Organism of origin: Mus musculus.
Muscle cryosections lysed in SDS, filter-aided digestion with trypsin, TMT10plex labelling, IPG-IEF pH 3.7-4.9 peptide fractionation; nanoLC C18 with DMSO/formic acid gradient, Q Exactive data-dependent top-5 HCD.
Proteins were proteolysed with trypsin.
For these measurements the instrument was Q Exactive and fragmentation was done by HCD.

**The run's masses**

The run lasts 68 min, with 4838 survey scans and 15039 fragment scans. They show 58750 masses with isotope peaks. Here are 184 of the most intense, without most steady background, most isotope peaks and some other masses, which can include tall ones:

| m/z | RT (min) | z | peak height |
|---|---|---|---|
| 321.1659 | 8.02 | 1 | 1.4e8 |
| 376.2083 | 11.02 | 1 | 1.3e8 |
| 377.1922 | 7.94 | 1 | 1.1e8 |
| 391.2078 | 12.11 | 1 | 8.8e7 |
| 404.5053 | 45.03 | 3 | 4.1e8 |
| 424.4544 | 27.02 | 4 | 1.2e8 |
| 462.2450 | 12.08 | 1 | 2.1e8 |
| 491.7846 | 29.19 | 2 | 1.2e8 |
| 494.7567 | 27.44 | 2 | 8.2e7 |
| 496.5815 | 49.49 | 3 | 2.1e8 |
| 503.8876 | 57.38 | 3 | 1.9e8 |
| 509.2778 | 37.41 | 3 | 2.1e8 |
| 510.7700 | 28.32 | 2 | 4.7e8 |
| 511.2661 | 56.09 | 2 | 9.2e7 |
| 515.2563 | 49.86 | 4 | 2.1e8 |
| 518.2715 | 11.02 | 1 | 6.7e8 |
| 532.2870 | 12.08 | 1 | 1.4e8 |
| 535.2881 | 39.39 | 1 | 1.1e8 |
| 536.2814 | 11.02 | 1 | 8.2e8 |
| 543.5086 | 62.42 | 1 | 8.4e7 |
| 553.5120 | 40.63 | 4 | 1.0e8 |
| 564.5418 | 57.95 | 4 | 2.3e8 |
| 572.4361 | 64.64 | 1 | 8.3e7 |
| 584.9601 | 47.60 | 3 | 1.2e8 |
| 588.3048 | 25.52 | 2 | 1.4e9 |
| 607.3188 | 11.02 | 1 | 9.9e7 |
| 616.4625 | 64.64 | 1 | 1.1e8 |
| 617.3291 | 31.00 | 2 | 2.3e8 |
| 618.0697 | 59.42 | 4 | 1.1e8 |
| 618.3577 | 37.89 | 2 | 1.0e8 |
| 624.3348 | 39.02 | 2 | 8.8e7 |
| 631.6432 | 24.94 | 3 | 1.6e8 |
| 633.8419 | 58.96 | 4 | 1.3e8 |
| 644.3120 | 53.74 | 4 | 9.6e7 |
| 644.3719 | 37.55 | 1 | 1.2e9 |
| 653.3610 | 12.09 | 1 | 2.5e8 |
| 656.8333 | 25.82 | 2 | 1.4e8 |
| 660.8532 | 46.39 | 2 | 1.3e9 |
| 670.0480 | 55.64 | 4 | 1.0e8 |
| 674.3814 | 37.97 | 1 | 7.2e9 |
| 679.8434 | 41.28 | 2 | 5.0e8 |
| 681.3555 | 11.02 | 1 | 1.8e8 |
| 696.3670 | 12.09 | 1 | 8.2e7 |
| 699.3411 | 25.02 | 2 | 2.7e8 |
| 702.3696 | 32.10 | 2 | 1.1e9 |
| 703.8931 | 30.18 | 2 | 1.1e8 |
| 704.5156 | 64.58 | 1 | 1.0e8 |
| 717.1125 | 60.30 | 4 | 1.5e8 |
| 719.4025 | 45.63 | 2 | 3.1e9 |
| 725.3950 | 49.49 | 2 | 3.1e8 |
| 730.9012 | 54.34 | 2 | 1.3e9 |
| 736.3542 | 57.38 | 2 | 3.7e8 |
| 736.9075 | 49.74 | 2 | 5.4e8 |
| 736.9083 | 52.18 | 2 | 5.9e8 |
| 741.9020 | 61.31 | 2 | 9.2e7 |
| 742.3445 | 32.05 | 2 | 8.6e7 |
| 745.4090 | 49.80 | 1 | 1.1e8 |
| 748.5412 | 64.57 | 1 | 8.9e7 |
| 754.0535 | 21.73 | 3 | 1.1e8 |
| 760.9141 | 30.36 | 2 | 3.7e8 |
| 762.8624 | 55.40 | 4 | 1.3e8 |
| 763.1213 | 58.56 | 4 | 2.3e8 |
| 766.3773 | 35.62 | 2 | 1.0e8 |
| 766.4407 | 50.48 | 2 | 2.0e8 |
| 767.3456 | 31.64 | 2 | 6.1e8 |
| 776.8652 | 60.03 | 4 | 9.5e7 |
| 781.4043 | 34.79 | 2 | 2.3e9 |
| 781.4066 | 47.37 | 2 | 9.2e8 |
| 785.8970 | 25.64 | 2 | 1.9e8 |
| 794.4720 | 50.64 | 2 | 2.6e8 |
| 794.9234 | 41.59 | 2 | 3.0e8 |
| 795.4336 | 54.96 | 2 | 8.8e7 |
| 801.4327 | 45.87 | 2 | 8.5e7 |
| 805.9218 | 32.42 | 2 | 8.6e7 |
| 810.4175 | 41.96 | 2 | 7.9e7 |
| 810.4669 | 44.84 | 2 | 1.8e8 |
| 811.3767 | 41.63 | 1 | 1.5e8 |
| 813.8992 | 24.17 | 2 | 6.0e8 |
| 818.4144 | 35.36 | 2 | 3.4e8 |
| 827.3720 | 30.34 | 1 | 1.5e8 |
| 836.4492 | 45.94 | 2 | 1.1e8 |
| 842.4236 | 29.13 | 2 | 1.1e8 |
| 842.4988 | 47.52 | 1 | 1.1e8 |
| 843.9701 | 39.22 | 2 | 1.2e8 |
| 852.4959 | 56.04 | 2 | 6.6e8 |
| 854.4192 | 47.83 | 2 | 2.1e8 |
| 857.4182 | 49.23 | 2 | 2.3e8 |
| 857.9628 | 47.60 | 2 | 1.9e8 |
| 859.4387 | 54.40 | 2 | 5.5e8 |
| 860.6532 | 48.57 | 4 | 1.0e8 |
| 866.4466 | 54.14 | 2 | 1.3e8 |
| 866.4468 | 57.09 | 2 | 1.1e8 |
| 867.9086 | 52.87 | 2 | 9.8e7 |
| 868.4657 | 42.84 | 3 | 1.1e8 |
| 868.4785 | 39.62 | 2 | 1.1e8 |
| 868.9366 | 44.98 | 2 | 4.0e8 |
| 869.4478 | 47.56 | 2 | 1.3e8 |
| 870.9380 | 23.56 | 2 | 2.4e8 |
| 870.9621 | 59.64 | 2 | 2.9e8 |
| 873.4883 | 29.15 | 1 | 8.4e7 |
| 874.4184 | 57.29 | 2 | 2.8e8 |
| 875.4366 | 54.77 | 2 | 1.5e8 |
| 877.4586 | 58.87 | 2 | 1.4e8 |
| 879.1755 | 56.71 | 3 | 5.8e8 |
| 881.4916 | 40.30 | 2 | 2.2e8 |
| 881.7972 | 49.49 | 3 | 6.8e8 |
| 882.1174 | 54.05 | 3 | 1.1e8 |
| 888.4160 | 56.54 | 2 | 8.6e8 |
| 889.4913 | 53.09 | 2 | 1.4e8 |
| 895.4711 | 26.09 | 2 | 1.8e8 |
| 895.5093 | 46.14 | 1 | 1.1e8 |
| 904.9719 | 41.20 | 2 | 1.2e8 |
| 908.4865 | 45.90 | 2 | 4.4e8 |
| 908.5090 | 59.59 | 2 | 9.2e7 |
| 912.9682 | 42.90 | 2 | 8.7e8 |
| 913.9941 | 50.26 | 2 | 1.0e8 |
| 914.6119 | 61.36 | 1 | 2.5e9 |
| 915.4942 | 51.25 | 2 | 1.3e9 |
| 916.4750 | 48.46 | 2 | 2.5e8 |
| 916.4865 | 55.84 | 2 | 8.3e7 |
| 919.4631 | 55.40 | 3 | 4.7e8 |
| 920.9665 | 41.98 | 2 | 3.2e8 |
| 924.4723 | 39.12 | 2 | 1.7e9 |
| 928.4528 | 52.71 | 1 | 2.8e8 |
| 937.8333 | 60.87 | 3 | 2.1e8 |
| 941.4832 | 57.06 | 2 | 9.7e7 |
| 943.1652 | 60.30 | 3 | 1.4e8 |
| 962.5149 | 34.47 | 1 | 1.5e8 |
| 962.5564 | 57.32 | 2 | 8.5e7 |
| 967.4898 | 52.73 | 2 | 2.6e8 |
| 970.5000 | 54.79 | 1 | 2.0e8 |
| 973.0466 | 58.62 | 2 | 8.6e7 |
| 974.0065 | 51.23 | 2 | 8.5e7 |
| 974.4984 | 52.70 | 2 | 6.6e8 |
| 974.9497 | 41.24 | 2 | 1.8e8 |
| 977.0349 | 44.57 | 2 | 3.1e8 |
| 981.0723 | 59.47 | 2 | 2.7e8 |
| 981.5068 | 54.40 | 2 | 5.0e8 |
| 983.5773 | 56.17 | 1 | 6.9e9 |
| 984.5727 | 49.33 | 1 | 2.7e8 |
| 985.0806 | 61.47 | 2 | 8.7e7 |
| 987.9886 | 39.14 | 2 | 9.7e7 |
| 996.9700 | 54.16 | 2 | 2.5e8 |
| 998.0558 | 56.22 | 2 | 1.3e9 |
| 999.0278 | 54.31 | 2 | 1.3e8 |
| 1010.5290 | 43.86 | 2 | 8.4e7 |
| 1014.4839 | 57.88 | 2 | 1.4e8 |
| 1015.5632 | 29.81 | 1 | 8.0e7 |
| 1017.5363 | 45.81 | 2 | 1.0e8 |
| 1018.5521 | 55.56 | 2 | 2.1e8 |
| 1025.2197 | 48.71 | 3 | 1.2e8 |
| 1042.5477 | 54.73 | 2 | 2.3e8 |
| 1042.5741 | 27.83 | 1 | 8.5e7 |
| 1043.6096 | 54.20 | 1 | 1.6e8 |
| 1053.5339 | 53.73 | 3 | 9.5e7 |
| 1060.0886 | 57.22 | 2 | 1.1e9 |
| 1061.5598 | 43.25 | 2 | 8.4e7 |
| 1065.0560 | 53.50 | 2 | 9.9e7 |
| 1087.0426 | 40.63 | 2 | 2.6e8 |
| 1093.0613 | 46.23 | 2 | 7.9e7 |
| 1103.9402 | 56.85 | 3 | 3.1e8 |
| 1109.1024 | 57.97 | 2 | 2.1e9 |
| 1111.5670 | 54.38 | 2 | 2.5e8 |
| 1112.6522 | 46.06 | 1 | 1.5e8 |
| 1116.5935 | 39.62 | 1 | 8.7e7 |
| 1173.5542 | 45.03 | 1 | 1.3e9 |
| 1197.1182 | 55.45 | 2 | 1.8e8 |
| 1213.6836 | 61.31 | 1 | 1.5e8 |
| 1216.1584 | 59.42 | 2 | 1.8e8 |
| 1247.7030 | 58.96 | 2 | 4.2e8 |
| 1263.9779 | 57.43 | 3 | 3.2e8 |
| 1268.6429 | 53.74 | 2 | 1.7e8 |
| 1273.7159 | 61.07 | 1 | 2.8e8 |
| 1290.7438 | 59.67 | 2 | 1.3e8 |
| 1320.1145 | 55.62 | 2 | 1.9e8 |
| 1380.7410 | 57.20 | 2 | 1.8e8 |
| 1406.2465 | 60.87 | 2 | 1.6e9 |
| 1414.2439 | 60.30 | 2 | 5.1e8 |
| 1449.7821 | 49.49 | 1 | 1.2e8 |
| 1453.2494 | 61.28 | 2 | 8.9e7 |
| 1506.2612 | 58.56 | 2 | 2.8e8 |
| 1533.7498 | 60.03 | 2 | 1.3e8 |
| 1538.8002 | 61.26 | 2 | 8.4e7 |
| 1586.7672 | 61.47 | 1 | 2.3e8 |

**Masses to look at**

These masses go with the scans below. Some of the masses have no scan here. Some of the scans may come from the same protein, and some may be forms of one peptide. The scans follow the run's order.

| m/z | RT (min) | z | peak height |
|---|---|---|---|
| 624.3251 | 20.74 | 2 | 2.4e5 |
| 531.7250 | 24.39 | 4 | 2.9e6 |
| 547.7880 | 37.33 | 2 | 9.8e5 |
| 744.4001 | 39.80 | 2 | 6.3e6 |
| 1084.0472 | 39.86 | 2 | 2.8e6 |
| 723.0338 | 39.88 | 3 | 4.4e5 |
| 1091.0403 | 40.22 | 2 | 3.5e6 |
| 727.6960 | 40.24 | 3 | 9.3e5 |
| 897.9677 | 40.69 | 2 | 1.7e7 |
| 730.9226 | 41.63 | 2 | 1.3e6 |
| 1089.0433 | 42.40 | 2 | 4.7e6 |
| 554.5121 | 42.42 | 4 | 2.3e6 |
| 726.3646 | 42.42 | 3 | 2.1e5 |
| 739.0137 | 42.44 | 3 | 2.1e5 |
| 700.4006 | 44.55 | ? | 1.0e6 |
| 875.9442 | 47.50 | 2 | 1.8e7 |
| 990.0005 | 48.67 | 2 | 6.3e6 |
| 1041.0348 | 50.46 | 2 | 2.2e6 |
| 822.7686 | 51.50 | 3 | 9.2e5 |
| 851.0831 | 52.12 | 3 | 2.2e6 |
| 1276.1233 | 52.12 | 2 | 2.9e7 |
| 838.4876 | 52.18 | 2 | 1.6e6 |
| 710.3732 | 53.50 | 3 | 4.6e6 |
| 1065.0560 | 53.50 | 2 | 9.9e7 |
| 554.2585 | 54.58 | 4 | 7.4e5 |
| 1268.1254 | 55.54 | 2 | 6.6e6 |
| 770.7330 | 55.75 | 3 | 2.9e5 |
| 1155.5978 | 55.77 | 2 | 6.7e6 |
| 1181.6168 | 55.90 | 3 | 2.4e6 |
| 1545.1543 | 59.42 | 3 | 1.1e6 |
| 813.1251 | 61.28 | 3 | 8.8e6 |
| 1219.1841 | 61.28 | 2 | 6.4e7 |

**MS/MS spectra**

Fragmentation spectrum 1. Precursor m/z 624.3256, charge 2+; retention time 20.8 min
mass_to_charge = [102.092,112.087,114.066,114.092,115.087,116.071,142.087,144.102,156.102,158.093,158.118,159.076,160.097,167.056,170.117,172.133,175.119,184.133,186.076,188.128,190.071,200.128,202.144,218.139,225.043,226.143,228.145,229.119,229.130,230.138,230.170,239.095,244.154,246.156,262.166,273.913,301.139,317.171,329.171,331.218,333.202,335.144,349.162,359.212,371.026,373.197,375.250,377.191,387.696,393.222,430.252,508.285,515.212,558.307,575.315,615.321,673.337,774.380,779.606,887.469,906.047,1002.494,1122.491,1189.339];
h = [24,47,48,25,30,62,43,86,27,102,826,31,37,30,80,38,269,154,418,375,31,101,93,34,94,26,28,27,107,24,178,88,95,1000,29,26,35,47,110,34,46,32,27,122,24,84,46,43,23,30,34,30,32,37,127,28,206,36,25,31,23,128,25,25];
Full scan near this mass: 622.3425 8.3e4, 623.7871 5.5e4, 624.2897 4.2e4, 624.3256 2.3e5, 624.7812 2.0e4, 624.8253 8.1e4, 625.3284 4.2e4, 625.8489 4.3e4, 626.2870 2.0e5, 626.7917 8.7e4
Peak identities: 175.119 y1; 246.156 y2; 575.315 y5; 359.212 b1; 430.252 b2; 558.307 b3; 673.337 b4; 774.380 b5; 887.469 b6; 1002.494 b7; 158.093 y1-17; 228.145 y2-18; 229.130 y2-17; 331.218 a1; 615.321 precursor-18^2; 112.087 immonium R-17; 230.170 cleaved tag
Proposed sequence: (tmt)-EAQDTLDAR (0.99)
Protein: Peroxisomal ATPase PEX1 (Pex1, Q5BL07)

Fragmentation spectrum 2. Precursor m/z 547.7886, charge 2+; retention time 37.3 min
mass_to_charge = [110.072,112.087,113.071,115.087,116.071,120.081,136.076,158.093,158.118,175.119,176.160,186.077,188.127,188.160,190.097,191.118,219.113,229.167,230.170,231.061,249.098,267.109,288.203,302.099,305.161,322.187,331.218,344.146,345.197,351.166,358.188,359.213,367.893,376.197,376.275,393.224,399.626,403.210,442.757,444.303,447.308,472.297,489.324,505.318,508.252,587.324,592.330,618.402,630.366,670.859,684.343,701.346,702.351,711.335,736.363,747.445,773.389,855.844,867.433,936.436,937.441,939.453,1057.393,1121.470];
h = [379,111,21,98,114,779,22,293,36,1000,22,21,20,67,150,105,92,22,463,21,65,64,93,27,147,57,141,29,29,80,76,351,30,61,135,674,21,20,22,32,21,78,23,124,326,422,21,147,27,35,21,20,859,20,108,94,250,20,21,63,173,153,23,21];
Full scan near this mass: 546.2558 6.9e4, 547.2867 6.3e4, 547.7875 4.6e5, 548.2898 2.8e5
Peak identities: 175.119 y1; 322.187 y2; 393.224 y3; 508.252 y4; 736.363 y6; 359.213 b1; 472.297 b2; 587.324 b3; 702.351 b4; 773.389 b5; 158.093 y1-17; 305.161 y2-17; 376.197 y3-17; 684.343 b4-18; 331.218 a1; 444.303 a2; 191.118 internal AF-28; 219.113 internal AF; 231.061 internal DD; 302.099 internal DDA; 344.146 internal LDD; 112.087 immonium R-17; 120.081 immonium F; 230.170 cleaved tag
Proposed sequence: (tmt)-ELDDAFR (0.99)
Protein: Obscurin (Obscn, A2AAJ9) (or a close relative)

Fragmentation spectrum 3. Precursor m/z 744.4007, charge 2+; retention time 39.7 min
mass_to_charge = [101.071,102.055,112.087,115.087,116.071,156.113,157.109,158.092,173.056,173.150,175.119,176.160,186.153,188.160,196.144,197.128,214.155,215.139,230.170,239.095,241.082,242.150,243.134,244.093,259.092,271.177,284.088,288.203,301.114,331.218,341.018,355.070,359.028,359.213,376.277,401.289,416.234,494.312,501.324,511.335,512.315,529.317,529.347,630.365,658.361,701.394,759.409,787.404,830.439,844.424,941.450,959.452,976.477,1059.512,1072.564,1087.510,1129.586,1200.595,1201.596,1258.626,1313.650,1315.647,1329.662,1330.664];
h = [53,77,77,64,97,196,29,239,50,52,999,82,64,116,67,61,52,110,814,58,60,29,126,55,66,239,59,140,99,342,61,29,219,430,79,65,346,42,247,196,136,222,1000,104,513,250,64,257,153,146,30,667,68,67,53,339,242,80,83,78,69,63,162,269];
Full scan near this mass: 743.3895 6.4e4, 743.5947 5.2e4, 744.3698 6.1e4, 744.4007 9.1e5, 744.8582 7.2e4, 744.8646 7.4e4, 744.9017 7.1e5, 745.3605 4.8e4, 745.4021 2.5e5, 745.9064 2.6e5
Peak identities: 175.119 y1; 288.203 y2; 401.289 y3; 529.347 y4; 701.394 y6; 830.439 y7; 1072.564 y9; 1129.586 y10; 359.213 b1; 416.234 b2; 529.317 b3; 658.361 b4; 787.404 b5; 844.424 b6; 959.452 b7; 1087.510 b8; 1200.595 b9; 157.109 y1-18; 158.092 y1-17; 271.177 y2-17; 511.335 y4-18; 512.315 y4-17; 941.450 b7-18; 331.218 a1; 501.324 a3; 630.365 a4; 759.409 a5; 1059.512 a8; 173.056 internal GD; 214.155 internal QI-28; 215.139 internal LE-28; 241.082 internal EE-18; 242.150 internal QI; 243.134 internal LE; 244.093 internal DQ; 259.092 internal EE; 301.114 internal GDQ; 101.071 immonium Q; 102.055 immonium E; 112.087 immonium R-17; 230.170 cleaved tag; 1201.596 b9+i
Proposed sequence: (tmt)-EGLEEGDQILR (0.99)
Protein: Tight junction protein 1 (Tjp1, P39447)

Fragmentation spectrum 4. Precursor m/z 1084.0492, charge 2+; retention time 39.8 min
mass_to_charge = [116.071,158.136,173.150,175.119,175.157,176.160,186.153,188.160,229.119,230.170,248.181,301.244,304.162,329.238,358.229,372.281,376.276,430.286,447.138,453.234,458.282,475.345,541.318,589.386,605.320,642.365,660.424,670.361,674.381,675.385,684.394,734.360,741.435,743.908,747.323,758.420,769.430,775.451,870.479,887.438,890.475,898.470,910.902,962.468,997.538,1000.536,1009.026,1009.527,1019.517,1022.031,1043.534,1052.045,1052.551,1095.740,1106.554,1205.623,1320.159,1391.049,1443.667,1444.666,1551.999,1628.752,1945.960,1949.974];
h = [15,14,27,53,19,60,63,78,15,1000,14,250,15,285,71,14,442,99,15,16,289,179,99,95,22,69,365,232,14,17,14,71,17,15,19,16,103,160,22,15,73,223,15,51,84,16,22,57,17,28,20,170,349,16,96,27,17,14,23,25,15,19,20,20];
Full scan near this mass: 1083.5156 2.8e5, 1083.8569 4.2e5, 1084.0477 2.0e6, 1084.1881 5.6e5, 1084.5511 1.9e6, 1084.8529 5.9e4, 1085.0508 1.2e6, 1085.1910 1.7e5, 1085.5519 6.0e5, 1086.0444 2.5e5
Peak identities: 376.276 y1; 475.345 y2; 589.386 y3; 660.424 y4; 775.451 y5; 890.475 y6; 1019.517 y7; 1106.554 y8; 1205.623 y9; 329.238 b1; 458.282 b2; 605.320 b3; 734.360 b4; 962.468 b6; 758.420 y5-17; 541.318 b3-64; 670.361 b4-64; 769.430 b5-64; 898.470 b6-64; 997.538 b7-64; 1043.534 b7-18; 1443.667 b11-64; 1628.752 b13-64; 301.244 a1; 430.286 a2; 1052.045 precursor-64^2; 229.119 internal EV; 447.138 internal SEDD; 230.170 cleaved tag; 1052.551 precursor-64^2+i; 1444.666 b11-64+i
Proposed sequence: (tmt)-VEM(ox)EVEVSEDDANVK(tmt) (0.99)
Protein: Myosin-binding protein C, slow-type (Mybpc1, Q6P6L5)

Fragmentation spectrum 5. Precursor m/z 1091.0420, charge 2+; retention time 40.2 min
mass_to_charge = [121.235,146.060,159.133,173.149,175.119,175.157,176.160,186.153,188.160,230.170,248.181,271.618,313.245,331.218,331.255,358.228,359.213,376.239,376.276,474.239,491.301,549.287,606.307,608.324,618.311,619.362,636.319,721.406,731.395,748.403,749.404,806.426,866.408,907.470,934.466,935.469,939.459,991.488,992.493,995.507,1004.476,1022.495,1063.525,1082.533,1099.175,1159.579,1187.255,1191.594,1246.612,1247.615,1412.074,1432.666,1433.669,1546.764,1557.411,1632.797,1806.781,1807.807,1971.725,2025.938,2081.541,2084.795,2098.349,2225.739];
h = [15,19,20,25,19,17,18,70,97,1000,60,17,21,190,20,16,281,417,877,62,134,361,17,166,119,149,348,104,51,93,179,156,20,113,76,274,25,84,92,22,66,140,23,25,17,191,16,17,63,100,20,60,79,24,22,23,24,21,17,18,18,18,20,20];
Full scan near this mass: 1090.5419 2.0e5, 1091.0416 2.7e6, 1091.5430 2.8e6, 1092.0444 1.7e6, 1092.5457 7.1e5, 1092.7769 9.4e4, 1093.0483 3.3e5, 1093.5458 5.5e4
Peak identities: 376.276 y1; 491.301 y2; 619.362 y3; 748.403 y4; 934.466 y6; 991.488 y7; 1159.579 y9; 1246.612 y10; 1432.666 y12; 1632.797 y14; 359.213 b1; 549.287 b2; 636.319 b3; 749.404 b4; 806.426 b5; 935.469 b6; 1022.495 b7; 1247.615 b10; 1433.669 b12; 618.311 b3-18; 731.395 b4-18; 331.218 a1; 608.324 a3; 721.406 a4; 907.470 a6; 1082.533 precursor-17^2; 230.170 cleaved tag; 992.493 y7+i
Proposed sequence: (tmt)-EW(kyn)SLGESPAGGEEQDK(tmt) (0.90)
Protein: Myosin-binding protein C, slow-type (Mybpc1, Q6P6L5)

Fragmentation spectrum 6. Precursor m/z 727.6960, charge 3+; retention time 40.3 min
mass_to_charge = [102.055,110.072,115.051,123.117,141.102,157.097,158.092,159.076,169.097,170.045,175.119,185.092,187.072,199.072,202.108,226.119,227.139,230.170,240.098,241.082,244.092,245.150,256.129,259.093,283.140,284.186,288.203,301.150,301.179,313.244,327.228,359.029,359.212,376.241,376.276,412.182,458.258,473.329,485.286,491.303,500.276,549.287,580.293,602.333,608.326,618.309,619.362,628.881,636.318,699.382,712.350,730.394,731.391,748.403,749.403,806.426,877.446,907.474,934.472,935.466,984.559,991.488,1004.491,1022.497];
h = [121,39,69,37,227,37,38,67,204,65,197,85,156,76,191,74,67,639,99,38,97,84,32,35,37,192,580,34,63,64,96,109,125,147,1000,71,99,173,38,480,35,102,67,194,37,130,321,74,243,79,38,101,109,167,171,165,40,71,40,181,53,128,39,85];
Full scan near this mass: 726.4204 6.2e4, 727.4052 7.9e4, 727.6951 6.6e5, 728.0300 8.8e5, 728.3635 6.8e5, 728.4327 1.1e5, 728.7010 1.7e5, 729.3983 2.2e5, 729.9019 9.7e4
Same neutral mass as scan 5, at another charge and at about the same time. Recurring here: that scan's b6, b7, y1, y2, y3, y4, y6 and y7.
Peak identities: 376.276 y1; 491.303 y2; 619.362 y3; 748.403 y4; 877.446 y5; 934.472 y6; 991.488 y7; 580.293 y9^2; 359.212 b1; 549.287 b2; 636.318 b3; 749.403 b4; 806.426 b5; 935.466 b6; 1022.497 b7; 602.333 y3-17; 301.179 y3-18^2; 730.394 y4-18; 618.309 b3-18; 731.391 b4-18; 1004.491 b7-18; 608.326 a3; 907.474 a6; 115.051 internal GG; 141.102 internal PA-28; 157.097 internal SP-28; 159.076 internal GE-28; 169.097 internal PA; 185.092 internal SP; 187.072 internal GE; 226.119 internal PAG; 241.082 internal EE-18; 244.092 internal QD; 256.129 internal SPA; 259.093 internal EE; 283.140 internal PAGG; 412.182 internal PAGGE; 102.055 immonium E; 230.170 cleaved tag
Proposed sequence: (tmt)-EW(kyn)SLGESPAGGEEQDK(tmt) (0.90)
Protein: Myosin-binding protein C, slow-type (Mybpc1, Q6P6L5)

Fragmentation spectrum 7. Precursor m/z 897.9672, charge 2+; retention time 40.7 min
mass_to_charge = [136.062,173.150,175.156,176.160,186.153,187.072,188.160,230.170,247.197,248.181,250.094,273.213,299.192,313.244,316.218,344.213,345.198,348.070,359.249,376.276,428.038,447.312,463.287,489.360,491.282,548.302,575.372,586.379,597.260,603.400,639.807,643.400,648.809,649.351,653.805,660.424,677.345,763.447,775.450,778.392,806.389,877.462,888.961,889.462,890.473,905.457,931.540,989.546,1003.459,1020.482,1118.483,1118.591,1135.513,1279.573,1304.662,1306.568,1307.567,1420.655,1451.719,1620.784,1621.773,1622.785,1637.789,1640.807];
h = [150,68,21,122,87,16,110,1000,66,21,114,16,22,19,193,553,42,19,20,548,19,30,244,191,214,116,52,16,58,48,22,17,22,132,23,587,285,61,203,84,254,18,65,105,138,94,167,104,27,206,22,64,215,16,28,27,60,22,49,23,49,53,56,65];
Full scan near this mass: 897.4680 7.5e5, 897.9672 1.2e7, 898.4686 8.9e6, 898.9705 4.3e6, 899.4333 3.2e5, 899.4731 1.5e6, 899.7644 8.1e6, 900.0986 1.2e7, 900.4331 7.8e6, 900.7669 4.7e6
Peak identities: 376.276 y1; 489.360 y2; 603.400 y3; 660.424 y4; 775.450 y5; 890.473 y6; 989.546 y7; 1118.591 y8; 1304.662 y10; 1451.719 y11; 344.213 b1; 491.282 b2; 548.302 b3; 677.345 b4; 806.389 b5; 905.457 b6; 1020.482 b7; 1135.513 b8; 1306.568 b10; 359.249 y1-17; 586.379 y3-17; 643.400 y4-17; 1003.459 b7-17; 1118.483 b8-17; 316.218 a1; 463.287 a2; 649.351 a4; 778.392 a5; 877.462 a6; 888.961 precursor-18^2; 889.462 precursor-17^2; 187.072 internal GE; 230.170 cleaved tag
Proposed sequence: (tmt)-NFGEEVDDGNLK(tmt) (0.99)
Protein: Polyadenylate-binding protein (Pabpc4, Q6PHQ9)

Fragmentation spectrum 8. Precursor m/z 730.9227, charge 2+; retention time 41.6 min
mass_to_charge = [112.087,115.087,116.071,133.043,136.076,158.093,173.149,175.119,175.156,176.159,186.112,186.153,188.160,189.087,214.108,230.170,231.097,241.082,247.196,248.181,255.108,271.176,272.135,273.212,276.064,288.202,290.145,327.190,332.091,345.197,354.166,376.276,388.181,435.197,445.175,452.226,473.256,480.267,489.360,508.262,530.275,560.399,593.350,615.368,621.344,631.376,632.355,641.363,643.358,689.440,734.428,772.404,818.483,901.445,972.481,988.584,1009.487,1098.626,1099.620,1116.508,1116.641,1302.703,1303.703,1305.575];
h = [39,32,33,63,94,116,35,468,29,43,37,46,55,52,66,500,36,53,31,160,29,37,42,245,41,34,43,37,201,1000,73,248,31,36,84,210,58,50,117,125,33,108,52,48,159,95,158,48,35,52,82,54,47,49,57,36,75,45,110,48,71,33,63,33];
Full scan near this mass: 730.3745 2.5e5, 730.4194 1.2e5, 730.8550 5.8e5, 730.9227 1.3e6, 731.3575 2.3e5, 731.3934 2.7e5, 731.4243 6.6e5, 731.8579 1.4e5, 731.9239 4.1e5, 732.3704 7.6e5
Peak identities: 376.276 y1; 489.360 y2; 560.399 y3; 689.440 y4; 818.483 y5; 988.584 y7; 1116.641 y8; 345.197 b1; 473.256 b2; 530.275 b3; 643.358 b4; 772.404 b5; 901.445 b6; 972.481 b7; 1098.626 y8-18; 1099.620 y8-17; 615.368 a4; 230.170 cleaved tag
Proposed sequence: (tmt)-N(deam)QGIEEALK(tmt) (0.99)
Protein: Vinculin (Vcl, Q64727)

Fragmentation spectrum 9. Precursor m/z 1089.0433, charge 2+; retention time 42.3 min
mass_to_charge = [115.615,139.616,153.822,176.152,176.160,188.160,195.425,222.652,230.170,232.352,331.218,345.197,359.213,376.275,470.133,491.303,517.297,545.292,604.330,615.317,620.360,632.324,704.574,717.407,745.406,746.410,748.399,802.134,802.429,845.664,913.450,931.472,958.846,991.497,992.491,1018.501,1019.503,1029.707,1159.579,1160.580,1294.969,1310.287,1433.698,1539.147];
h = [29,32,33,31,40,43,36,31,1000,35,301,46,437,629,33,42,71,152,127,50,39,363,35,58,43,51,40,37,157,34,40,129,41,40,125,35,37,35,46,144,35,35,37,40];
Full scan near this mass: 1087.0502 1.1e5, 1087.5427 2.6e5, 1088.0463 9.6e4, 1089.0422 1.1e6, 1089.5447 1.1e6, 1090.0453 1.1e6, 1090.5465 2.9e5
Relative to scan 6, this peptide measures about 3.99 Da lighter. Shared peaks include that scan's b1, y1, y2, y4 and y7. Moved by the same mass: that scan's b2 to 545.292, b3 to 632.324, b4 to 745.406, b5 to 802.429, b6 to 931.472.
Peak identities: 376.275 y1; 491.303 y2; 748.399 y4; 991.497 y7; 1159.579 y9; 359.213 b1; 545.292 b2; 632.324 b3; 745.406 b4; 802.429 b5; 931.472 b6; 1018.501 b7; 331.218 a1; 517.297 a2; 604.330 a3; 230.170 cleaved tag; 1019.503 b7+i
Proposed sequence: (tmt)-EWSLGESPAGGEEQDK(tmt) (0.99)
Protein: Myosin-binding protein C, slow-type (Mybpc1, Q6P6L5)

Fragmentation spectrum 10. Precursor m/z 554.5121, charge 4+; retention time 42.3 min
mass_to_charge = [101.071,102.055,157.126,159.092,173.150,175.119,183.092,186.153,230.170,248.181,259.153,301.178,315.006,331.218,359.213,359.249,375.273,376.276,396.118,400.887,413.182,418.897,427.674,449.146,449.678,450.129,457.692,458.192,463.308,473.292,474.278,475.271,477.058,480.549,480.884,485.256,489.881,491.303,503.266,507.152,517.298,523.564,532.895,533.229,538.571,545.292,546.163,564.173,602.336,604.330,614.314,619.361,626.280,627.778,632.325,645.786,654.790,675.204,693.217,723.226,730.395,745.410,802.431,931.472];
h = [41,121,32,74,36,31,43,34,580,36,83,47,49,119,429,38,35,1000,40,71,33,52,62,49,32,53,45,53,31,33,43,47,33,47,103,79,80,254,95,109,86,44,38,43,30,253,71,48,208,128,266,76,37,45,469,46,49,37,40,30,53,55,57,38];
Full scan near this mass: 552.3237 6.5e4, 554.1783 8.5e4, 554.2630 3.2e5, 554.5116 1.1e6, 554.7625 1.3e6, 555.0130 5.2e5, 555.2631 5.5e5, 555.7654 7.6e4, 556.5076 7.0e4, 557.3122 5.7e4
Against scan 9, this peptide measures about 37.95 Da heavier. The peaks in common include scan 9's b1, b2, b3, b4, b5, b6, y1 and y2.
Peak identities: 376.276 y1; 491.303 y2; 619.361 y3; 359.213 b1; 545.292 b2; 632.325 b3; 745.410 b4; 802.431 b5; 931.472 b6; 359.249 y1-17; 473.292 y2-18; 474.278 y2-17; 602.336 y3-17; 301.178 y3-18^2; 730.395 y4-18; 614.314 b3-18; 331.218 a1; 517.298 a2; 604.330 a3; 450.129 internal PAGGE(ca); 101.071 immonium Q; 102.055 immonium E; 159.092 immonium W; 230.170 cleaved tag
Proposed sequence: (tmt)-EWSLGESPAGGEEQDK(tmt), carrying a calcium ion in place of two protons (+37.947 Da) at an undetermined site (0.90)
Protein: Myosin-binding protein C, slow-type (Mybpc1, Q6P6L5)

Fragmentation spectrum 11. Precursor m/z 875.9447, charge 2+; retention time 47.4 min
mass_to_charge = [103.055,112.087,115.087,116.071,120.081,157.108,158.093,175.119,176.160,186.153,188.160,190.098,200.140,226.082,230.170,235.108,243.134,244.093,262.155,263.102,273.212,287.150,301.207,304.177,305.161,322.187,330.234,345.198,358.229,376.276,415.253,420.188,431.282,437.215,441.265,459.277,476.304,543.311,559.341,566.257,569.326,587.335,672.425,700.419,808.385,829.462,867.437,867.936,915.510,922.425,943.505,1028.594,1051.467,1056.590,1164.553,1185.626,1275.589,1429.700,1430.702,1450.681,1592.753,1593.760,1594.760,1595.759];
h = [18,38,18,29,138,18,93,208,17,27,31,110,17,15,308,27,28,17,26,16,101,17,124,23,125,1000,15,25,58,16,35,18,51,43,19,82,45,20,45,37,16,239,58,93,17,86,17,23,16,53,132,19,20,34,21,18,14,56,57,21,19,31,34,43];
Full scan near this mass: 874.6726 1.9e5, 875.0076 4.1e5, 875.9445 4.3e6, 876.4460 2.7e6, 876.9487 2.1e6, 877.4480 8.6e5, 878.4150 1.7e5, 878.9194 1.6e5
Peak identities: 175.119 y1; 322.187 y2; 437.215 y3; 566.257 y4; 808.385 y6; 922.425 y7; 1051.467 y8; 1164.553 y9; 1450.681 y12; 301.207 b1; 358.229 b2; 459.277 b3; 587.335 b4; 700.419 b5; 829.462 b6; 943.505 b7; 1056.590 b8; 1185.626 b9; 1429.700 b11; 157.108 y1-18; 158.093 y1-17; 304.177 y2-18; 305.161 y2-17; 420.188 y3-17; 1275.589 y10-17; 441.265 b3-18; 569.326 b4-18; 273.212 a1; 330.234 a2; 431.282 a3; 559.341 a4; 672.425 a5; 915.510 a7; 1028.594 a8; 867.437 precursor-17^2; 226.082 internal EN-18; 235.108 internal DF-28; 243.134 internal IE; 244.093 internal EN; 263.102 internal DF; 112.087 immonium R-17; 120.081 immonium F; 230.170 cleaved tag; 867.936 precursor-17^2+i; 1430.702 b11+i
Proposed sequence: (tmt)-AGTQIENIEEDFR (0.99)
Protein: Alpha-actinin-3 (Actn3, O88990) (or a close relative)

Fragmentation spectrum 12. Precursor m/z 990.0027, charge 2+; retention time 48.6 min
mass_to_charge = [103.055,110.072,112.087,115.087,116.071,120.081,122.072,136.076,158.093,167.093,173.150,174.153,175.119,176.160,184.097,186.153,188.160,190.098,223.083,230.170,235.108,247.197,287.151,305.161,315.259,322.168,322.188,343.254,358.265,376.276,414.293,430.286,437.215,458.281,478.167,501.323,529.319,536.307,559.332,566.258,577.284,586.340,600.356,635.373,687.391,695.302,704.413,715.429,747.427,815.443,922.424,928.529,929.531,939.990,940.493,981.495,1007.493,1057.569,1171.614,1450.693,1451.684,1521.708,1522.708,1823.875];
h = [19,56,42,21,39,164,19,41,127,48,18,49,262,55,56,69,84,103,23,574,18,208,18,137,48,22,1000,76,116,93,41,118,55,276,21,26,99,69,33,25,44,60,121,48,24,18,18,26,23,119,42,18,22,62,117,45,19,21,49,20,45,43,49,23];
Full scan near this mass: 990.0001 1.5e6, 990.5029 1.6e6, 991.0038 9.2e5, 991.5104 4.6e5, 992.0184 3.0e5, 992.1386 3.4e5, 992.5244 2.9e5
Relative to scan 11, this peptide measures about 228.12 Da heavier. The peaks in common include that scan's y1, y2, y3, y4, y7 and y12. Shifted by that mass: that scan's b1 to 529.319 (b2 here), b2 to 586.340 (b3 here), b3 to 687.391 (b4 here), b4 to 815.443 (b5 here), b5 to 928.529 (b6 here).
Peak identities: 175.119 y1; 322.188 y2; 437.215 y3; 566.258 y4; 695.302 y5; 922.424 y7; 1450.693 y12; 1521.708 y13; 458.281 b1; 529.319 b2; 586.340 b3; 687.391 b4; 815.443 b5; 928.529 b6; 1057.569 b7; 1171.614 b8; 158.093 y1-17; 305.161 y2-17; 430.286 a1; 501.323 a2; 981.495 precursor-17^2; 112.087 immonium R-17; 120.081 immonium F; 230.170 cleaved tag; 1522.708 y13+i
Proposed sequence: (tmt)-K(succ)AGTQIENIEEDFR (0.90)
Protein: Alpha-actinin-3 (Actn3, O88990) (or a close relative)

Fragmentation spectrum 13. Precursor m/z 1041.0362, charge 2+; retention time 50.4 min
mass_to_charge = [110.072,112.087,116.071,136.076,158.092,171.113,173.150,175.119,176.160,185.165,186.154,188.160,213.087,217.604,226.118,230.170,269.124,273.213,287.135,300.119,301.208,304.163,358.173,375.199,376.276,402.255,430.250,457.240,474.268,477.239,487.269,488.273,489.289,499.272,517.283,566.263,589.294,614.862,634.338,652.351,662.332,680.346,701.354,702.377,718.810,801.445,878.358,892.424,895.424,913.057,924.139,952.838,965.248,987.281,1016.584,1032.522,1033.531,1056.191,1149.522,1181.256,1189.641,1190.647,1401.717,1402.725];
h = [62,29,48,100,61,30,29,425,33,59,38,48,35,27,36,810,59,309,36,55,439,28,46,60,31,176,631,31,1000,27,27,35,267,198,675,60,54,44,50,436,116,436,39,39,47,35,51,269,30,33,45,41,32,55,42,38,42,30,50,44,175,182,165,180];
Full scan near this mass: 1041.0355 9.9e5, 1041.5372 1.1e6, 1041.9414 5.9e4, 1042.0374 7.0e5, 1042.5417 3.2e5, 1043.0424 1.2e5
Peak identities: 175.119 y1; 304.163 y2; 375.199 y3; 474.268 y4; 589.294 y5; 702.377 y6; 801.445 y7; 1189.641 y11; 1401.717 y13; 301.208 b1; 430.250 b2; 517.283 b3; 680.346 b4; 892.424 b6; 158.092 y1-17; 287.135 y2-17; 358.173 y3-17; 457.240 y4-17; 499.272 b3-18; 662.332 b4-18; 1149.522 b9-18; 273.213 a1; 402.255 a2; 489.289 a3; 652.351 a4; 1032.522 precursor-17^2; 171.113 internal VA; 213.087 internal PD; 300.119 internal PDS; 112.087 immonium R-17; 136.076 immonium Y; 230.170 cleaved tag; 1190.647 y11+i; 1402.725 y13+i
Proposed sequence: (tmt)-AESYPDSSTLVIDVAER (0.99)
Protein: Myosin-binding protein C, slow-type (Mybpc1, Q6P6L5)

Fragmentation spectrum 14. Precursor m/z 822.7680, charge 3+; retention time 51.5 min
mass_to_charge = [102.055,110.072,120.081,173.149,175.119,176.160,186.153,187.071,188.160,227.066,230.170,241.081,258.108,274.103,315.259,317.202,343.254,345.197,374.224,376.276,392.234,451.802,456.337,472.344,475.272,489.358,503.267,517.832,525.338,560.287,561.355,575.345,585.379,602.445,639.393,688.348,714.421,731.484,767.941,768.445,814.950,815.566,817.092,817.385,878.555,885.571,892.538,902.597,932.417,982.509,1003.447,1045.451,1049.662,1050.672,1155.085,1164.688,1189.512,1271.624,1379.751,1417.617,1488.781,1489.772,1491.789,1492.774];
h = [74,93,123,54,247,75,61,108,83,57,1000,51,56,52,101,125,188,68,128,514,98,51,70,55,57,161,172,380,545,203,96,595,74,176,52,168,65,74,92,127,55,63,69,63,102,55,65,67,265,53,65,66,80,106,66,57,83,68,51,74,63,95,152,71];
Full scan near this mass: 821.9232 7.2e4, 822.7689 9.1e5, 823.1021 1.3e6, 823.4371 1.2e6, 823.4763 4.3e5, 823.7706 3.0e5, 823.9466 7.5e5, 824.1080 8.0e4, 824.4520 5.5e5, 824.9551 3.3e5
Peak identities: 175.119 y1; 815.566 y5; 902.597 y6; 451.802 y6^2; 1049.662 y7; 525.338 y7^2; 1164.688 y8; 639.393 y9^2; 767.941 y12^2; 982.509 y16^2; 317.202 b1; 374.224 b2; 503.267 b3; 560.287 b4; 688.348 b5; 817.385 b6; 932.417 b7; 1003.447 b8; 1189.512 b10; 1417.617 b12; 885.571 y6-17; 475.272 a3; 817.092 precursor-17^3; 258.108 internal AGE; 102.055 immonium E; 120.081 immonium F; 230.170 cleaved tag; 768.445 y12^2+i
Proposed sequence: (tmt)-SGEGQEDAGELDFSGLLK(tmt)R (0.99)
Protein: Myosin-binding protein C, slow-type (Mybpc1, Q6P6L5)

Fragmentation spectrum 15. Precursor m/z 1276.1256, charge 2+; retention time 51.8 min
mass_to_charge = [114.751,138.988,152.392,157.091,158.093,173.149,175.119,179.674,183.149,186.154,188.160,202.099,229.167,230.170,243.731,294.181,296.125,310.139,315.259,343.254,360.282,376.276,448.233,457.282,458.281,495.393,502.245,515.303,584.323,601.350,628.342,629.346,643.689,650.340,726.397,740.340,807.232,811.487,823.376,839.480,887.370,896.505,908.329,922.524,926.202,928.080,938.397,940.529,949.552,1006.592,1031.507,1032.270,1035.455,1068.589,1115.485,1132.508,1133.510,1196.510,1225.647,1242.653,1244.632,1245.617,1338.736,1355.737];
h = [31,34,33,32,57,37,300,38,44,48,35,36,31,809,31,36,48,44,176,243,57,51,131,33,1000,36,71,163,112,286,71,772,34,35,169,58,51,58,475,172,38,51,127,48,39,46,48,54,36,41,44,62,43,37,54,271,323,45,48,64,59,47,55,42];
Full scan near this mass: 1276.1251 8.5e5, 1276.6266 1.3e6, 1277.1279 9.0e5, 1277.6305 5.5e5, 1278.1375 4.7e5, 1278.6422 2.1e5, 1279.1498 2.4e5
Peak identities: 175.119 y1; 448.233 y3; 740.340 y5; 887.370 y6; 1196.510 y9; 343.254 b1; 458.281 b2; 515.303 b3; 629.346 b4; 726.397 b5; 839.480 b6; 940.529 b7; 1068.589 b8; 1242.653 b10; 1355.737 b11; 158.093 y1-17; 823.376 y6-64; 938.397 y7-64; 1035.455 y8-64; 1132.508 y9-64; 922.524 b7-18; 315.259 a1; 601.350 a4; 811.487 a6; 310.139 internal PPD; 230.170 cleaved tag; 1133.510 y9-64+i
Proposed sequence: (tmt)-LDGNPLTQSSLPPDM(ox)YEC(cam)LR (0.99)
Protein: Lumican (Lum, P51885)

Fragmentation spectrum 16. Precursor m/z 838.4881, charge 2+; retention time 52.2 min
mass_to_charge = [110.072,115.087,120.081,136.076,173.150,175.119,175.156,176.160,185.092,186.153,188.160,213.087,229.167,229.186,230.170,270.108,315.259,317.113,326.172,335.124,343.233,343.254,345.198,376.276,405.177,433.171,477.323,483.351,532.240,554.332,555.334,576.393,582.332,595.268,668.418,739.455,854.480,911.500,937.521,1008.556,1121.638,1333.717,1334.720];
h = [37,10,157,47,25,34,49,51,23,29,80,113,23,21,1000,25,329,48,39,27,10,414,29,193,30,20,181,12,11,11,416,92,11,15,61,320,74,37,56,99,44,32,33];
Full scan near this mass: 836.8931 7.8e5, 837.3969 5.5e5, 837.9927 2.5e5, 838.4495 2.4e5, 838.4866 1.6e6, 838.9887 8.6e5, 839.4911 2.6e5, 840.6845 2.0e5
Peak identities: 376.276 y1; 477.323 y2; 576.393 y3; 739.455 y4; 854.480 y5; 911.500 y6; 1008.556 y7; 1121.638 y8; 1333.717 y10; 343.254 b1; 555.334 b3; 668.418 b4; 937.521 b7; 315.259 a1; 185.092 internal PD-28; 213.087 internal PD; 270.108 internal PGN(deam); 326.172 internal PDL; 433.171 internal PGN(deam)Y; 532.240 internal PGN(deam)YV; 595.268 internal PDLPGN(deam); 136.076 immonium Y; 230.170 cleaved tag; 1334.720 y10+i
Proposed sequence: (tmt)-LPDLPGN(deam)YVTK(tmt) (0.99)
Protein: Pregnancy zone protein (Pzp, Q61838)

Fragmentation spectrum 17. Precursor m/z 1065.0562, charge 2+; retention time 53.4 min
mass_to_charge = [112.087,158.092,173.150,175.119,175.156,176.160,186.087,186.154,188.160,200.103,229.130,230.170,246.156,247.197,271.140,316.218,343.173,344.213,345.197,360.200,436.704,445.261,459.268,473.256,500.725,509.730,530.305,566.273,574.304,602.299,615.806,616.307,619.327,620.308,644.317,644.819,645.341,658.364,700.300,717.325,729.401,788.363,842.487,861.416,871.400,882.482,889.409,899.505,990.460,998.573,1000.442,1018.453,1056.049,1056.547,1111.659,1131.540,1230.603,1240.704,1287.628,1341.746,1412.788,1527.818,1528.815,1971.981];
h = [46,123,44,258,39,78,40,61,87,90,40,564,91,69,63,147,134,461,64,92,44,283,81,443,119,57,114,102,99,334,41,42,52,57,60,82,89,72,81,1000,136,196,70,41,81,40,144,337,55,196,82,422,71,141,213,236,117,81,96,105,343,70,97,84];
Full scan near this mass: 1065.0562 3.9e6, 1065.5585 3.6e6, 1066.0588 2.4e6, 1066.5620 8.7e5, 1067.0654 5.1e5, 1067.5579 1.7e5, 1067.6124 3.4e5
Peak identities: 175.119 y1; 246.156 y2; 360.200 y3; 459.268 y4; 530.305 y5; 658.364 y6; 729.401 y7; 842.487 y8; 899.505 y9; 998.573 y10; 1111.659 y11; 1240.704 y12; 1341.746 y13; 1412.788 y14; 1527.818 y15; 344.213 b1; 473.256 b2; 602.299 b3; 717.325 b4; 788.363 b5; 889.409 b6; 1018.453 b7; 1131.540 b8; 1230.603 b9; 1287.628 b10; 158.092 y1-17; 229.130 y2-17; 343.173 y3-17; 882.482 y9-17; 700.300 b4-17; 871.400 b6-18; 1000.442 b7-18; 316.218 a1; 445.261 a2; 574.304 a3; 861.416 a6; 990.460 a7; 1056.049 precursor-18^2; 1056.547 precursor-17^2; 186.087 internal NA; 200.103 internal AQ; 271.140 internal AQA; 112.087 immonium R-17; 230.170 cleaved tag; 1528.815 y15+i
Proposed sequence: (tmt)-NEEDATELVGLAQAVNAR (0.99)
Protein: Ubiquitin-like modifier-activating enzyme 1 (Uba1, Q02053)

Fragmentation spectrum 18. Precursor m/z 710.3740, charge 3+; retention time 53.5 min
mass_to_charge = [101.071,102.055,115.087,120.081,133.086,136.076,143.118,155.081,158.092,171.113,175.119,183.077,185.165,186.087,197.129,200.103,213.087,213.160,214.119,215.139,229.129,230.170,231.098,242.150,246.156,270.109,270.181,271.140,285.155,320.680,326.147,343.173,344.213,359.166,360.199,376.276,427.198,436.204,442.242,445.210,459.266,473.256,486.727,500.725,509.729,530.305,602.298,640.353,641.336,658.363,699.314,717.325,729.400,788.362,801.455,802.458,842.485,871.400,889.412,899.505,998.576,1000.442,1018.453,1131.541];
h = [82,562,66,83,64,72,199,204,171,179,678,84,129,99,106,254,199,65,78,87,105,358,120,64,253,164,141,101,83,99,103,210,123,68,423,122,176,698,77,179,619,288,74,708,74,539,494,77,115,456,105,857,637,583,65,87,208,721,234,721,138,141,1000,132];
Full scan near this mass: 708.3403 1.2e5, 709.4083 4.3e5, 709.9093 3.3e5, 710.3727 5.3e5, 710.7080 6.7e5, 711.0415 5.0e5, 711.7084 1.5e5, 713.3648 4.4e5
Same neutral mass as scan 17, in a different charge state and at about the same time. The peaks in common include that scan's y3, y4, y5, y6, y7, y8, y9 and y10.
Peak identities: 175.119 y1; 246.156 y2; 360.199 y3; 459.266 y4; 530.305 y5; 658.363 y6; 729.400 y7; 842.485 y8; 899.505 y9; 998.576 y10; 344.213 b1; 473.256 b2; 602.298 b3; 717.325 b4; 788.362 b5; 889.412 b6; 1018.453 b7; 1131.541 b8; 158.092 y1-17; 229.129 y2-17; 343.173 y3-17; 442.242 y4-17; 641.336 y6-17; 699.314 b4-18; 871.400 b6-18; 1000.442 b7-18; 143.118 internal GL-28; 171.113 internal GL; 185.165 internal LV-28; 186.087 internal NA; 200.103 internal AQ; 213.087 internal TE-18; 213.160 internal LV; 214.119 internal VN; 231.098 internal TE; 242.150 internal GLA; 270.181 internal LVG; 271.140 internal AQA; 285.155 internal AVN; 101.071 immonium Q; 102.055 immonium E; 230.170 cleaved tag
Proposed sequence: (tmt)-NEEDATELVGLAQAVNAR (0.99)
Protein: Ubiquitin-like modifier-activating enzyme 1 (Uba1, Q02053)

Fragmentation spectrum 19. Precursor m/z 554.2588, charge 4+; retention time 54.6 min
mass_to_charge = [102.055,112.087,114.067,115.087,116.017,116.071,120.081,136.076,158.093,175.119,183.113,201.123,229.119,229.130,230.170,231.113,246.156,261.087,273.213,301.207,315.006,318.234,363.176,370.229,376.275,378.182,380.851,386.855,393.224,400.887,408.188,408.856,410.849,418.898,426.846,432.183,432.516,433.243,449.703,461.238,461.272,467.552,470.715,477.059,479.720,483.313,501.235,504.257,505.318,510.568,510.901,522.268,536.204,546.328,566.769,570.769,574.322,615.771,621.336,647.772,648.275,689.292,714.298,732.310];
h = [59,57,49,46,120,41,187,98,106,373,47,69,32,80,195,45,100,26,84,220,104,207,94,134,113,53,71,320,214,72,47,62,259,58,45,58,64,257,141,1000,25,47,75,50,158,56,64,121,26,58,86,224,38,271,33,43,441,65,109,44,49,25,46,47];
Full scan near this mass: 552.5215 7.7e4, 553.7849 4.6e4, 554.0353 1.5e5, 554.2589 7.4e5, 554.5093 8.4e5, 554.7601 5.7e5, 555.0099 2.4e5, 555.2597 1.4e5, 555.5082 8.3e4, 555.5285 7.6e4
Peak identities: 175.119 y1; 246.156 y2; 393.224 y3; 522.268 y4; 621.336 y5; 479.720 y8^2; 301.207 b1; 461.238 b2; 574.322 b3; 158.093 y1-17; 229.130 y2-17; 504.257 y4-18; 470.715 y8-18^2; 273.213 a1; 433.243 a2; 546.328 a3; 183.113 internal IS-18; 201.123 internal IS; 229.119 internal DL; 102.055 immonium E; 112.087 immonium R-17; 120.081 immonium F; 136.076 immonium Y; 230.170 cleaved tag
Proposed sequence: (tmt)-AC(cam)LISM(ox)GYDLGEVEFAR with a calcium ion in place of two protons (+37.947 Da); the site is not settled (0.90)
Protein: Alpha-actinin-3 (Actn3, O88990)

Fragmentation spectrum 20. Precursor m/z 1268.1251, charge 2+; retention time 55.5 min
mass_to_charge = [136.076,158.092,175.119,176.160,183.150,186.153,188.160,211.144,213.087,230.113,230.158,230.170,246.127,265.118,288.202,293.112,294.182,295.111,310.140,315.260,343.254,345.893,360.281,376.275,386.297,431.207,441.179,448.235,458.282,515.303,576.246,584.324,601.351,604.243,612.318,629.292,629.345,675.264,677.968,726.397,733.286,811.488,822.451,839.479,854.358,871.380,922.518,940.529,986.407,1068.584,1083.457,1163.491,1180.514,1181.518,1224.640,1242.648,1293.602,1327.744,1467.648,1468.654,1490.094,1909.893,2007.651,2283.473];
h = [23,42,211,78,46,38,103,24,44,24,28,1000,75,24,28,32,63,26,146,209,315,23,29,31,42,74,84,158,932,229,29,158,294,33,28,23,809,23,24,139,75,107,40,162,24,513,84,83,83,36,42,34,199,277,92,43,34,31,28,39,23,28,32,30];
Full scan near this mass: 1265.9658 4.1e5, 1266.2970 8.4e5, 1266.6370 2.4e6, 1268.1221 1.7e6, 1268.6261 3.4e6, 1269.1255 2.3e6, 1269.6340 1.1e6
Against scan 15, the neutral mass is about 16.00 Da lighter. The peaks in common include scan 15's b4, b5, b6, b7, b8, b10, y1 and y3. Shifted by that mass: that scan's y6 to 871.380, y9 to 1180.514.
Peak identities: 175.119 y1; 288.202 y2; 448.235 y3; 871.380 y6; 986.407 y7; 1083.457 y8; 1180.514 y9; 1293.602 y10; 1467.648 y12; 343.254 b1; 458.282 b2; 515.303 b3; 629.345 b4; 726.397 b5; 839.479 b6; 940.529 b7; 1068.584 b8; 1242.648 b10; 158.092 y1-17; 431.207 y3-17; 854.358 y6-17; 1163.491 y9-17; 612.318 b4-17; 822.451 b6-17; 922.518 b7-18; 1224.640 b10-18; 315.260 a1; 601.351 a4; 811.488 a6; 183.150 internal PL-28; 211.144 internal PL; 213.087 internal PD; 230.113 internal TQ; 265.118 internal YE-28; 293.112 internal YE; 295.111 internal MY; 310.140 internal PPD; 441.179 internal PPDM; 604.243 internal PPDMY; 733.286 internal PPDMYE; 136.076 immonium Y; 230.170 cleaved tag; 1181.518 y9+i; 1468.654 y12+i
Proposed sequence: (tmt)-LDGNPLTQSSLPPDMYEC(cam)LR (0.99)
Protein: Lumican (Lum, P51885)

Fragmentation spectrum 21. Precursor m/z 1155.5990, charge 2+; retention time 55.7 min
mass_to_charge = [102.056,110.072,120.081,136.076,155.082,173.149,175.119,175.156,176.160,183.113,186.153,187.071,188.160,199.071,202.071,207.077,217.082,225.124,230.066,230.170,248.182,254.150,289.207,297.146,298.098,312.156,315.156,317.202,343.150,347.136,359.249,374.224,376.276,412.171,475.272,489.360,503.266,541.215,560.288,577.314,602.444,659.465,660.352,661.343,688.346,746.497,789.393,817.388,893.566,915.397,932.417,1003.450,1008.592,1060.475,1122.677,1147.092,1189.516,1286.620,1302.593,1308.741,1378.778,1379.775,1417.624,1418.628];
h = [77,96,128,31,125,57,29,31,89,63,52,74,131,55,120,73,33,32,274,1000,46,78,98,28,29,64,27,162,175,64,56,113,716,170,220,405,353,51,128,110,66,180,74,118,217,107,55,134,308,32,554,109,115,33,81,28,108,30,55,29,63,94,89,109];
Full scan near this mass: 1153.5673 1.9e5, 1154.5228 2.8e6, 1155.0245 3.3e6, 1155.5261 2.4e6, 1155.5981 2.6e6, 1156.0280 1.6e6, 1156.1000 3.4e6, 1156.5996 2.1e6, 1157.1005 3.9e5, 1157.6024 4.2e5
Compared with scan 14, the neutral mass is about 156.10 Da lighter. Recurring here: that scan's b3, b4, b5, b6, b7, b8, b10 and b12. Moved by the same mass: that scan's y5 to 659.465 (y4 here), y6 to 746.497 (y5 here), y7 to 893.566 (y6 here), y8 to 1008.592 (y7 here).
Peak identities: 376.276 y1; 489.360 y2; 602.444 y3; 659.465 y4; 746.497 y5; 893.566 y6; 1008.592 y7; 1378.778 y11; 317.202 b1; 374.224 b2; 503.266 b3; 560.288 b4; 688.346 b5; 817.388 b6; 932.417 b7; 1003.450 b8; 1060.475 b9; 1189.516 b10; 1302.593 b11; 1417.624 b12; 359.249 y1-17; 915.397 b7-17; 289.207 a1; 475.272 a3; 660.352 a5; 789.393 a6; 1147.092 precursor-17^2; 187.071 internal GE; 102.056 immonium E; 120.081 immonium F; 230.170 cleaved tag; 1379.775 y11+i; 1418.628 b12+i
Proposed sequence: (tmt)-SGEGQEDAGELDFSGLLK(tmt) (0.99)
Protein: Myosin-binding protein C, slow-type (Mybpc1, Q6P6L5)

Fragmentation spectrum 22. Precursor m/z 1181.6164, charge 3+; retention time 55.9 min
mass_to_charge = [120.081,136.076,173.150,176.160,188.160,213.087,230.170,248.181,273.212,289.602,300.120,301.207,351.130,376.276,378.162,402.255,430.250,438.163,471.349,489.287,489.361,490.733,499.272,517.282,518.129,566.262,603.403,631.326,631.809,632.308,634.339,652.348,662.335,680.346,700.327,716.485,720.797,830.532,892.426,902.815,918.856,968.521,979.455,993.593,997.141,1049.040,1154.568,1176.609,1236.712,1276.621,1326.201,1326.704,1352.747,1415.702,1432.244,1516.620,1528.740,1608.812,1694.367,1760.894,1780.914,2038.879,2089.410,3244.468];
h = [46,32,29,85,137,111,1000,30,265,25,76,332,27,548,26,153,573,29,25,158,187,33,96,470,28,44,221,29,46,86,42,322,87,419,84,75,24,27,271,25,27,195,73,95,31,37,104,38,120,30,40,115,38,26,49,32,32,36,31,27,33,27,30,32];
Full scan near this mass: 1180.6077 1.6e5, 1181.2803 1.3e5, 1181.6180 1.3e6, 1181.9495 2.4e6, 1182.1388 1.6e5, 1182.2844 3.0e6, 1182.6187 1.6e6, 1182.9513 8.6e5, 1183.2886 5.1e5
Compared with scan 13, the neutral mass is about 1461.77 Da heavier. The peaks in common include that scan's b1, b2, b3, b4 and b6.
Peak identities: 376.276 y1; 489.361 y2; 603.403 y3; 716.485 y4; 830.532 y5; 993.593 y6; 1236.712 y9; 968.521 y15^2; 1326.201 y22^2; 1432.244 y24^2; 301.207 b1; 430.250 b2; 517.282 b3; 680.346 b4; 892.426 b6; 979.455 b7; 471.349 y2-18; 499.272 b3-18; 662.335 b4-18; 273.212 a1; 402.255 a2; 489.287 a3; 652.348 a4; 213.087 internal PD; 300.120 internal PDS; 136.076 immonium Y; 230.170 cleaved tag; 1326.704 y22^2+i
Proposed sequence: (tmt)-AESYPDSSTLVIDVAE(me)RDDSGVYNINLK(tmt) (0.55); or (tmt)-AESYPDSSTLVIDVAERD(me)DSGVYNINLK(tmt) (0.15); or (tmt)-AESYPDSSTLVIDVAERDD(me)SGVYNINLK(tmt) (0.15)
These differ only in where the modification sits.
Protein: Myosin-binding protein C, slow-type (Mybpc1, Q6P6L5), if the peptide is right

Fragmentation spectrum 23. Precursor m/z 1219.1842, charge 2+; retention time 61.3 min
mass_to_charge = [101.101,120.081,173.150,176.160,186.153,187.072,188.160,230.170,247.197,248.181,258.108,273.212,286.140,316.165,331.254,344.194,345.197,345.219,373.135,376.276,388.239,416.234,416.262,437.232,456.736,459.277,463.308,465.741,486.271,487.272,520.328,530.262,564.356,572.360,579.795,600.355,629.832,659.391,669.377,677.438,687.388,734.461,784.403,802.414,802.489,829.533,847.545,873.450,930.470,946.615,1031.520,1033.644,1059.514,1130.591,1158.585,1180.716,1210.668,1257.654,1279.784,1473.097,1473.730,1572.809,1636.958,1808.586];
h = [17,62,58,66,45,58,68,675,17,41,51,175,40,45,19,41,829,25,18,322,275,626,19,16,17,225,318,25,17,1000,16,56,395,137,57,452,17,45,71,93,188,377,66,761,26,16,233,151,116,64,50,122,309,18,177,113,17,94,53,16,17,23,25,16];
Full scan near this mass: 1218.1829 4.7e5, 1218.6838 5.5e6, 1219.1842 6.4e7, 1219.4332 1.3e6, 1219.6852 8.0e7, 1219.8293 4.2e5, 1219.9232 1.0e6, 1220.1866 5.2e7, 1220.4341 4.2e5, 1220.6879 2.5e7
Peak identities: 376.276 y1; 463.308 y2; 564.356 y3; 677.438 y4; 734.461 y5; 847.545 y6; 946.615 y7; 1033.644 y8; 1180.716 y9; 1279.784 y10; 345.197 b1; 416.234 b2; 487.272 b3; 600.355 b4; 687.388 b5; 802.414 b6; 873.450 b7; 930.470 b8; 1059.514 b9; 1158.585 b10; 1257.654 b11; 829.533 y6-18; 669.377 b5-18; 784.403 b6-18; 1473.730 b13-18; 1572.809 b14-18; 388.239 a2; 459.277 a3; 572.360 a4; 659.391 a5; 1031.520 a9; 1130.591 a10; 1210.668 precursor-17^2; 187.072 internal DA; 258.108 internal AGE; 286.140 internal GEV; 373.135 internal DAGE; 120.081 immonium F; 230.170 cleaved tag
Proposed sequence: (tmt)-DAALSDAGEVVFSVLGLTSK(tmt) (0.99)
Protein: Obscurin (Obscn, A2AAJ9)

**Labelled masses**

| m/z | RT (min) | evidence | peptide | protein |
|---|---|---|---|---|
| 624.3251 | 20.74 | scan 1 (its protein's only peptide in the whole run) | (tmt)-EAQDTLDAR | Pex1 (rests on one peptide) |
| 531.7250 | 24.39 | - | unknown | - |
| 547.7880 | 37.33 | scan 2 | (tmt)-ELDDAFR | Obscn (or a close relative) |
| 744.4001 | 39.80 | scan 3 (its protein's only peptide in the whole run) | (tmt)-EGLEEGDQILR | Tjp1 (rests on one peptide) |
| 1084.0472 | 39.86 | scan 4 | (tmt)-VEM(ox)EVEVSEDDANVK(tmt) | Mybpc1 |
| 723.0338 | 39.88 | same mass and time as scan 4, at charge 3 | (tmt)-VEM(ox)EVEVSEDDANVK(tmt) | Mybpc1 |
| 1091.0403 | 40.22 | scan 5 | (tmt)-EW(kyn)SLGESPAGGEEQDK(tmt) | Mybpc1 |
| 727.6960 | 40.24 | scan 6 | (tmt)-EW(kyn)SLGESPAGGEEQDK(tmt) | Mybpc1 |
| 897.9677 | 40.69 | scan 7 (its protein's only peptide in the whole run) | (tmt)-NFGEEVDDGNLK(tmt) | Pabpc4 (rests on one peptide) |
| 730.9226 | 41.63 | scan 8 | (tmt)-N(deam)QGIEEALK(tmt) | Vcl |
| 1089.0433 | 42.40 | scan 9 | (tmt)-EWSLGESPAGGEEQDK(tmt) | Mybpc1 |
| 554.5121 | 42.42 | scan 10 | (tmt)-EWSLGESPAGGEEQDK(tmt) plus a calcium ion in place of two protons (+37.947 Da), site not determined | Mybpc1 |
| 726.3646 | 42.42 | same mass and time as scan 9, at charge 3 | (tmt)-EWSLGESPAGGEEQDK(tmt) | Mybpc1 |
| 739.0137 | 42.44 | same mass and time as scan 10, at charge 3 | (tmt)-EWSLGESPAGGEEQDK(tmt) with a calcium ion in place of two protons (+37.947 Da); the site is not settled | Mybpc1 |
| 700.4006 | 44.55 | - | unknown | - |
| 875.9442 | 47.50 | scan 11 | (tmt)-AGTQIENIEEDFR | Actn3 (or a close relative) |
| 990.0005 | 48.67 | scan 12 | (tmt)-K(succ)AGTQIENIEEDFR | Actn3 (or a close relative) |
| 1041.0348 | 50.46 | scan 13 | (tmt)-AESYPDSSTLVIDVAER | Mybpc1 |
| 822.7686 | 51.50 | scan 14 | (tmt)-SGEGQEDAGELDFSGLLK(tmt)R | Mybpc1 |
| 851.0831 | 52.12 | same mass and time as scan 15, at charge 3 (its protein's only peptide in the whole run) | (tmt)-LDGNPLTQSSLPPDM(ox)YEC(cam)LR | Lum (rests on one peptide) |
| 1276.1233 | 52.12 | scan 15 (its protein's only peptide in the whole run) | (tmt)-LDGNPLTQSSLPPDM(ox)YEC(cam)LR | Lum (rests on one peptide) |
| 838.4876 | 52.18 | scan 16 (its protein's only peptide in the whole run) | (tmt)-LPDLPGN(deam)YVTK(tmt) | Pzp (rests on one peptide) |
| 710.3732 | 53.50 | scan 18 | (tmt)-NEEDATELVGLAQAVNAR | Uba1 |
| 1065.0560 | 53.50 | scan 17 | (tmt)-NEEDATELVGLAQAVNAR | Uba1 |
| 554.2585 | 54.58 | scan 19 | (tmt)-AC(cam)LISM(ox)GYDLGEVEFAR + a calcium ion in place of two protons (+37.947 Da) (site open) | Actn3 |
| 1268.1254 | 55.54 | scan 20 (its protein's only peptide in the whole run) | (tmt)-LDGNPLTQSSLPPDMYEC(cam)LR | Lum (rests on one peptide) |
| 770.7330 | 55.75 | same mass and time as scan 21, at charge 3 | (tmt)-SGEGQEDAGELDFSGLLK(tmt) | Mybpc1 |
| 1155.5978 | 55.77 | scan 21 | (tmt)-SGEGQEDAGELDFSGLLK(tmt) | Mybpc1 |
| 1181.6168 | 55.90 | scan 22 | (tmt)-AESYPDSSTLVIDVAE(me)RDDSGVYNINLK(tmt) (uncertain) | Mybpc1, if the peptide is right |
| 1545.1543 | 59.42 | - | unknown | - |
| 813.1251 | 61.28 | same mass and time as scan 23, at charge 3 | (tmt)-DAALSDAGEVVFSVLGLTSK(tmt) | Obscn |
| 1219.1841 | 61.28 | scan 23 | (tmt)-DAALSDAGEVVFSVLGLTSK(tmt) | Obscn |

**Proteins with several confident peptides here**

- Scans 2 and 23: 2 peptides of Obscurin (Obscn, A2AAJ9). These scans cover residues 3230-3249 and 5951-5957 of its 8886 residues. 1 of the peptides could also come from a close relative.
- Scans 4, 5, 6, 9, 10, 13, 14 and 21: 5 peptides of Myosin-binding protein C, slow-type (Mybpc1, Q6P6L5). These scans cover residues 35-50, 179-197, 360-374 and 576-592 of its 1124 residues. Scan 22 may belong here too.
- Scans 11, 12 and 19: 3 peptides of Alpha-actinin-3 (Actn3, O88990). These scans cover residues 60-73 and 786-802 of its 900 residues. 2 of the peptides could also come from a close relative.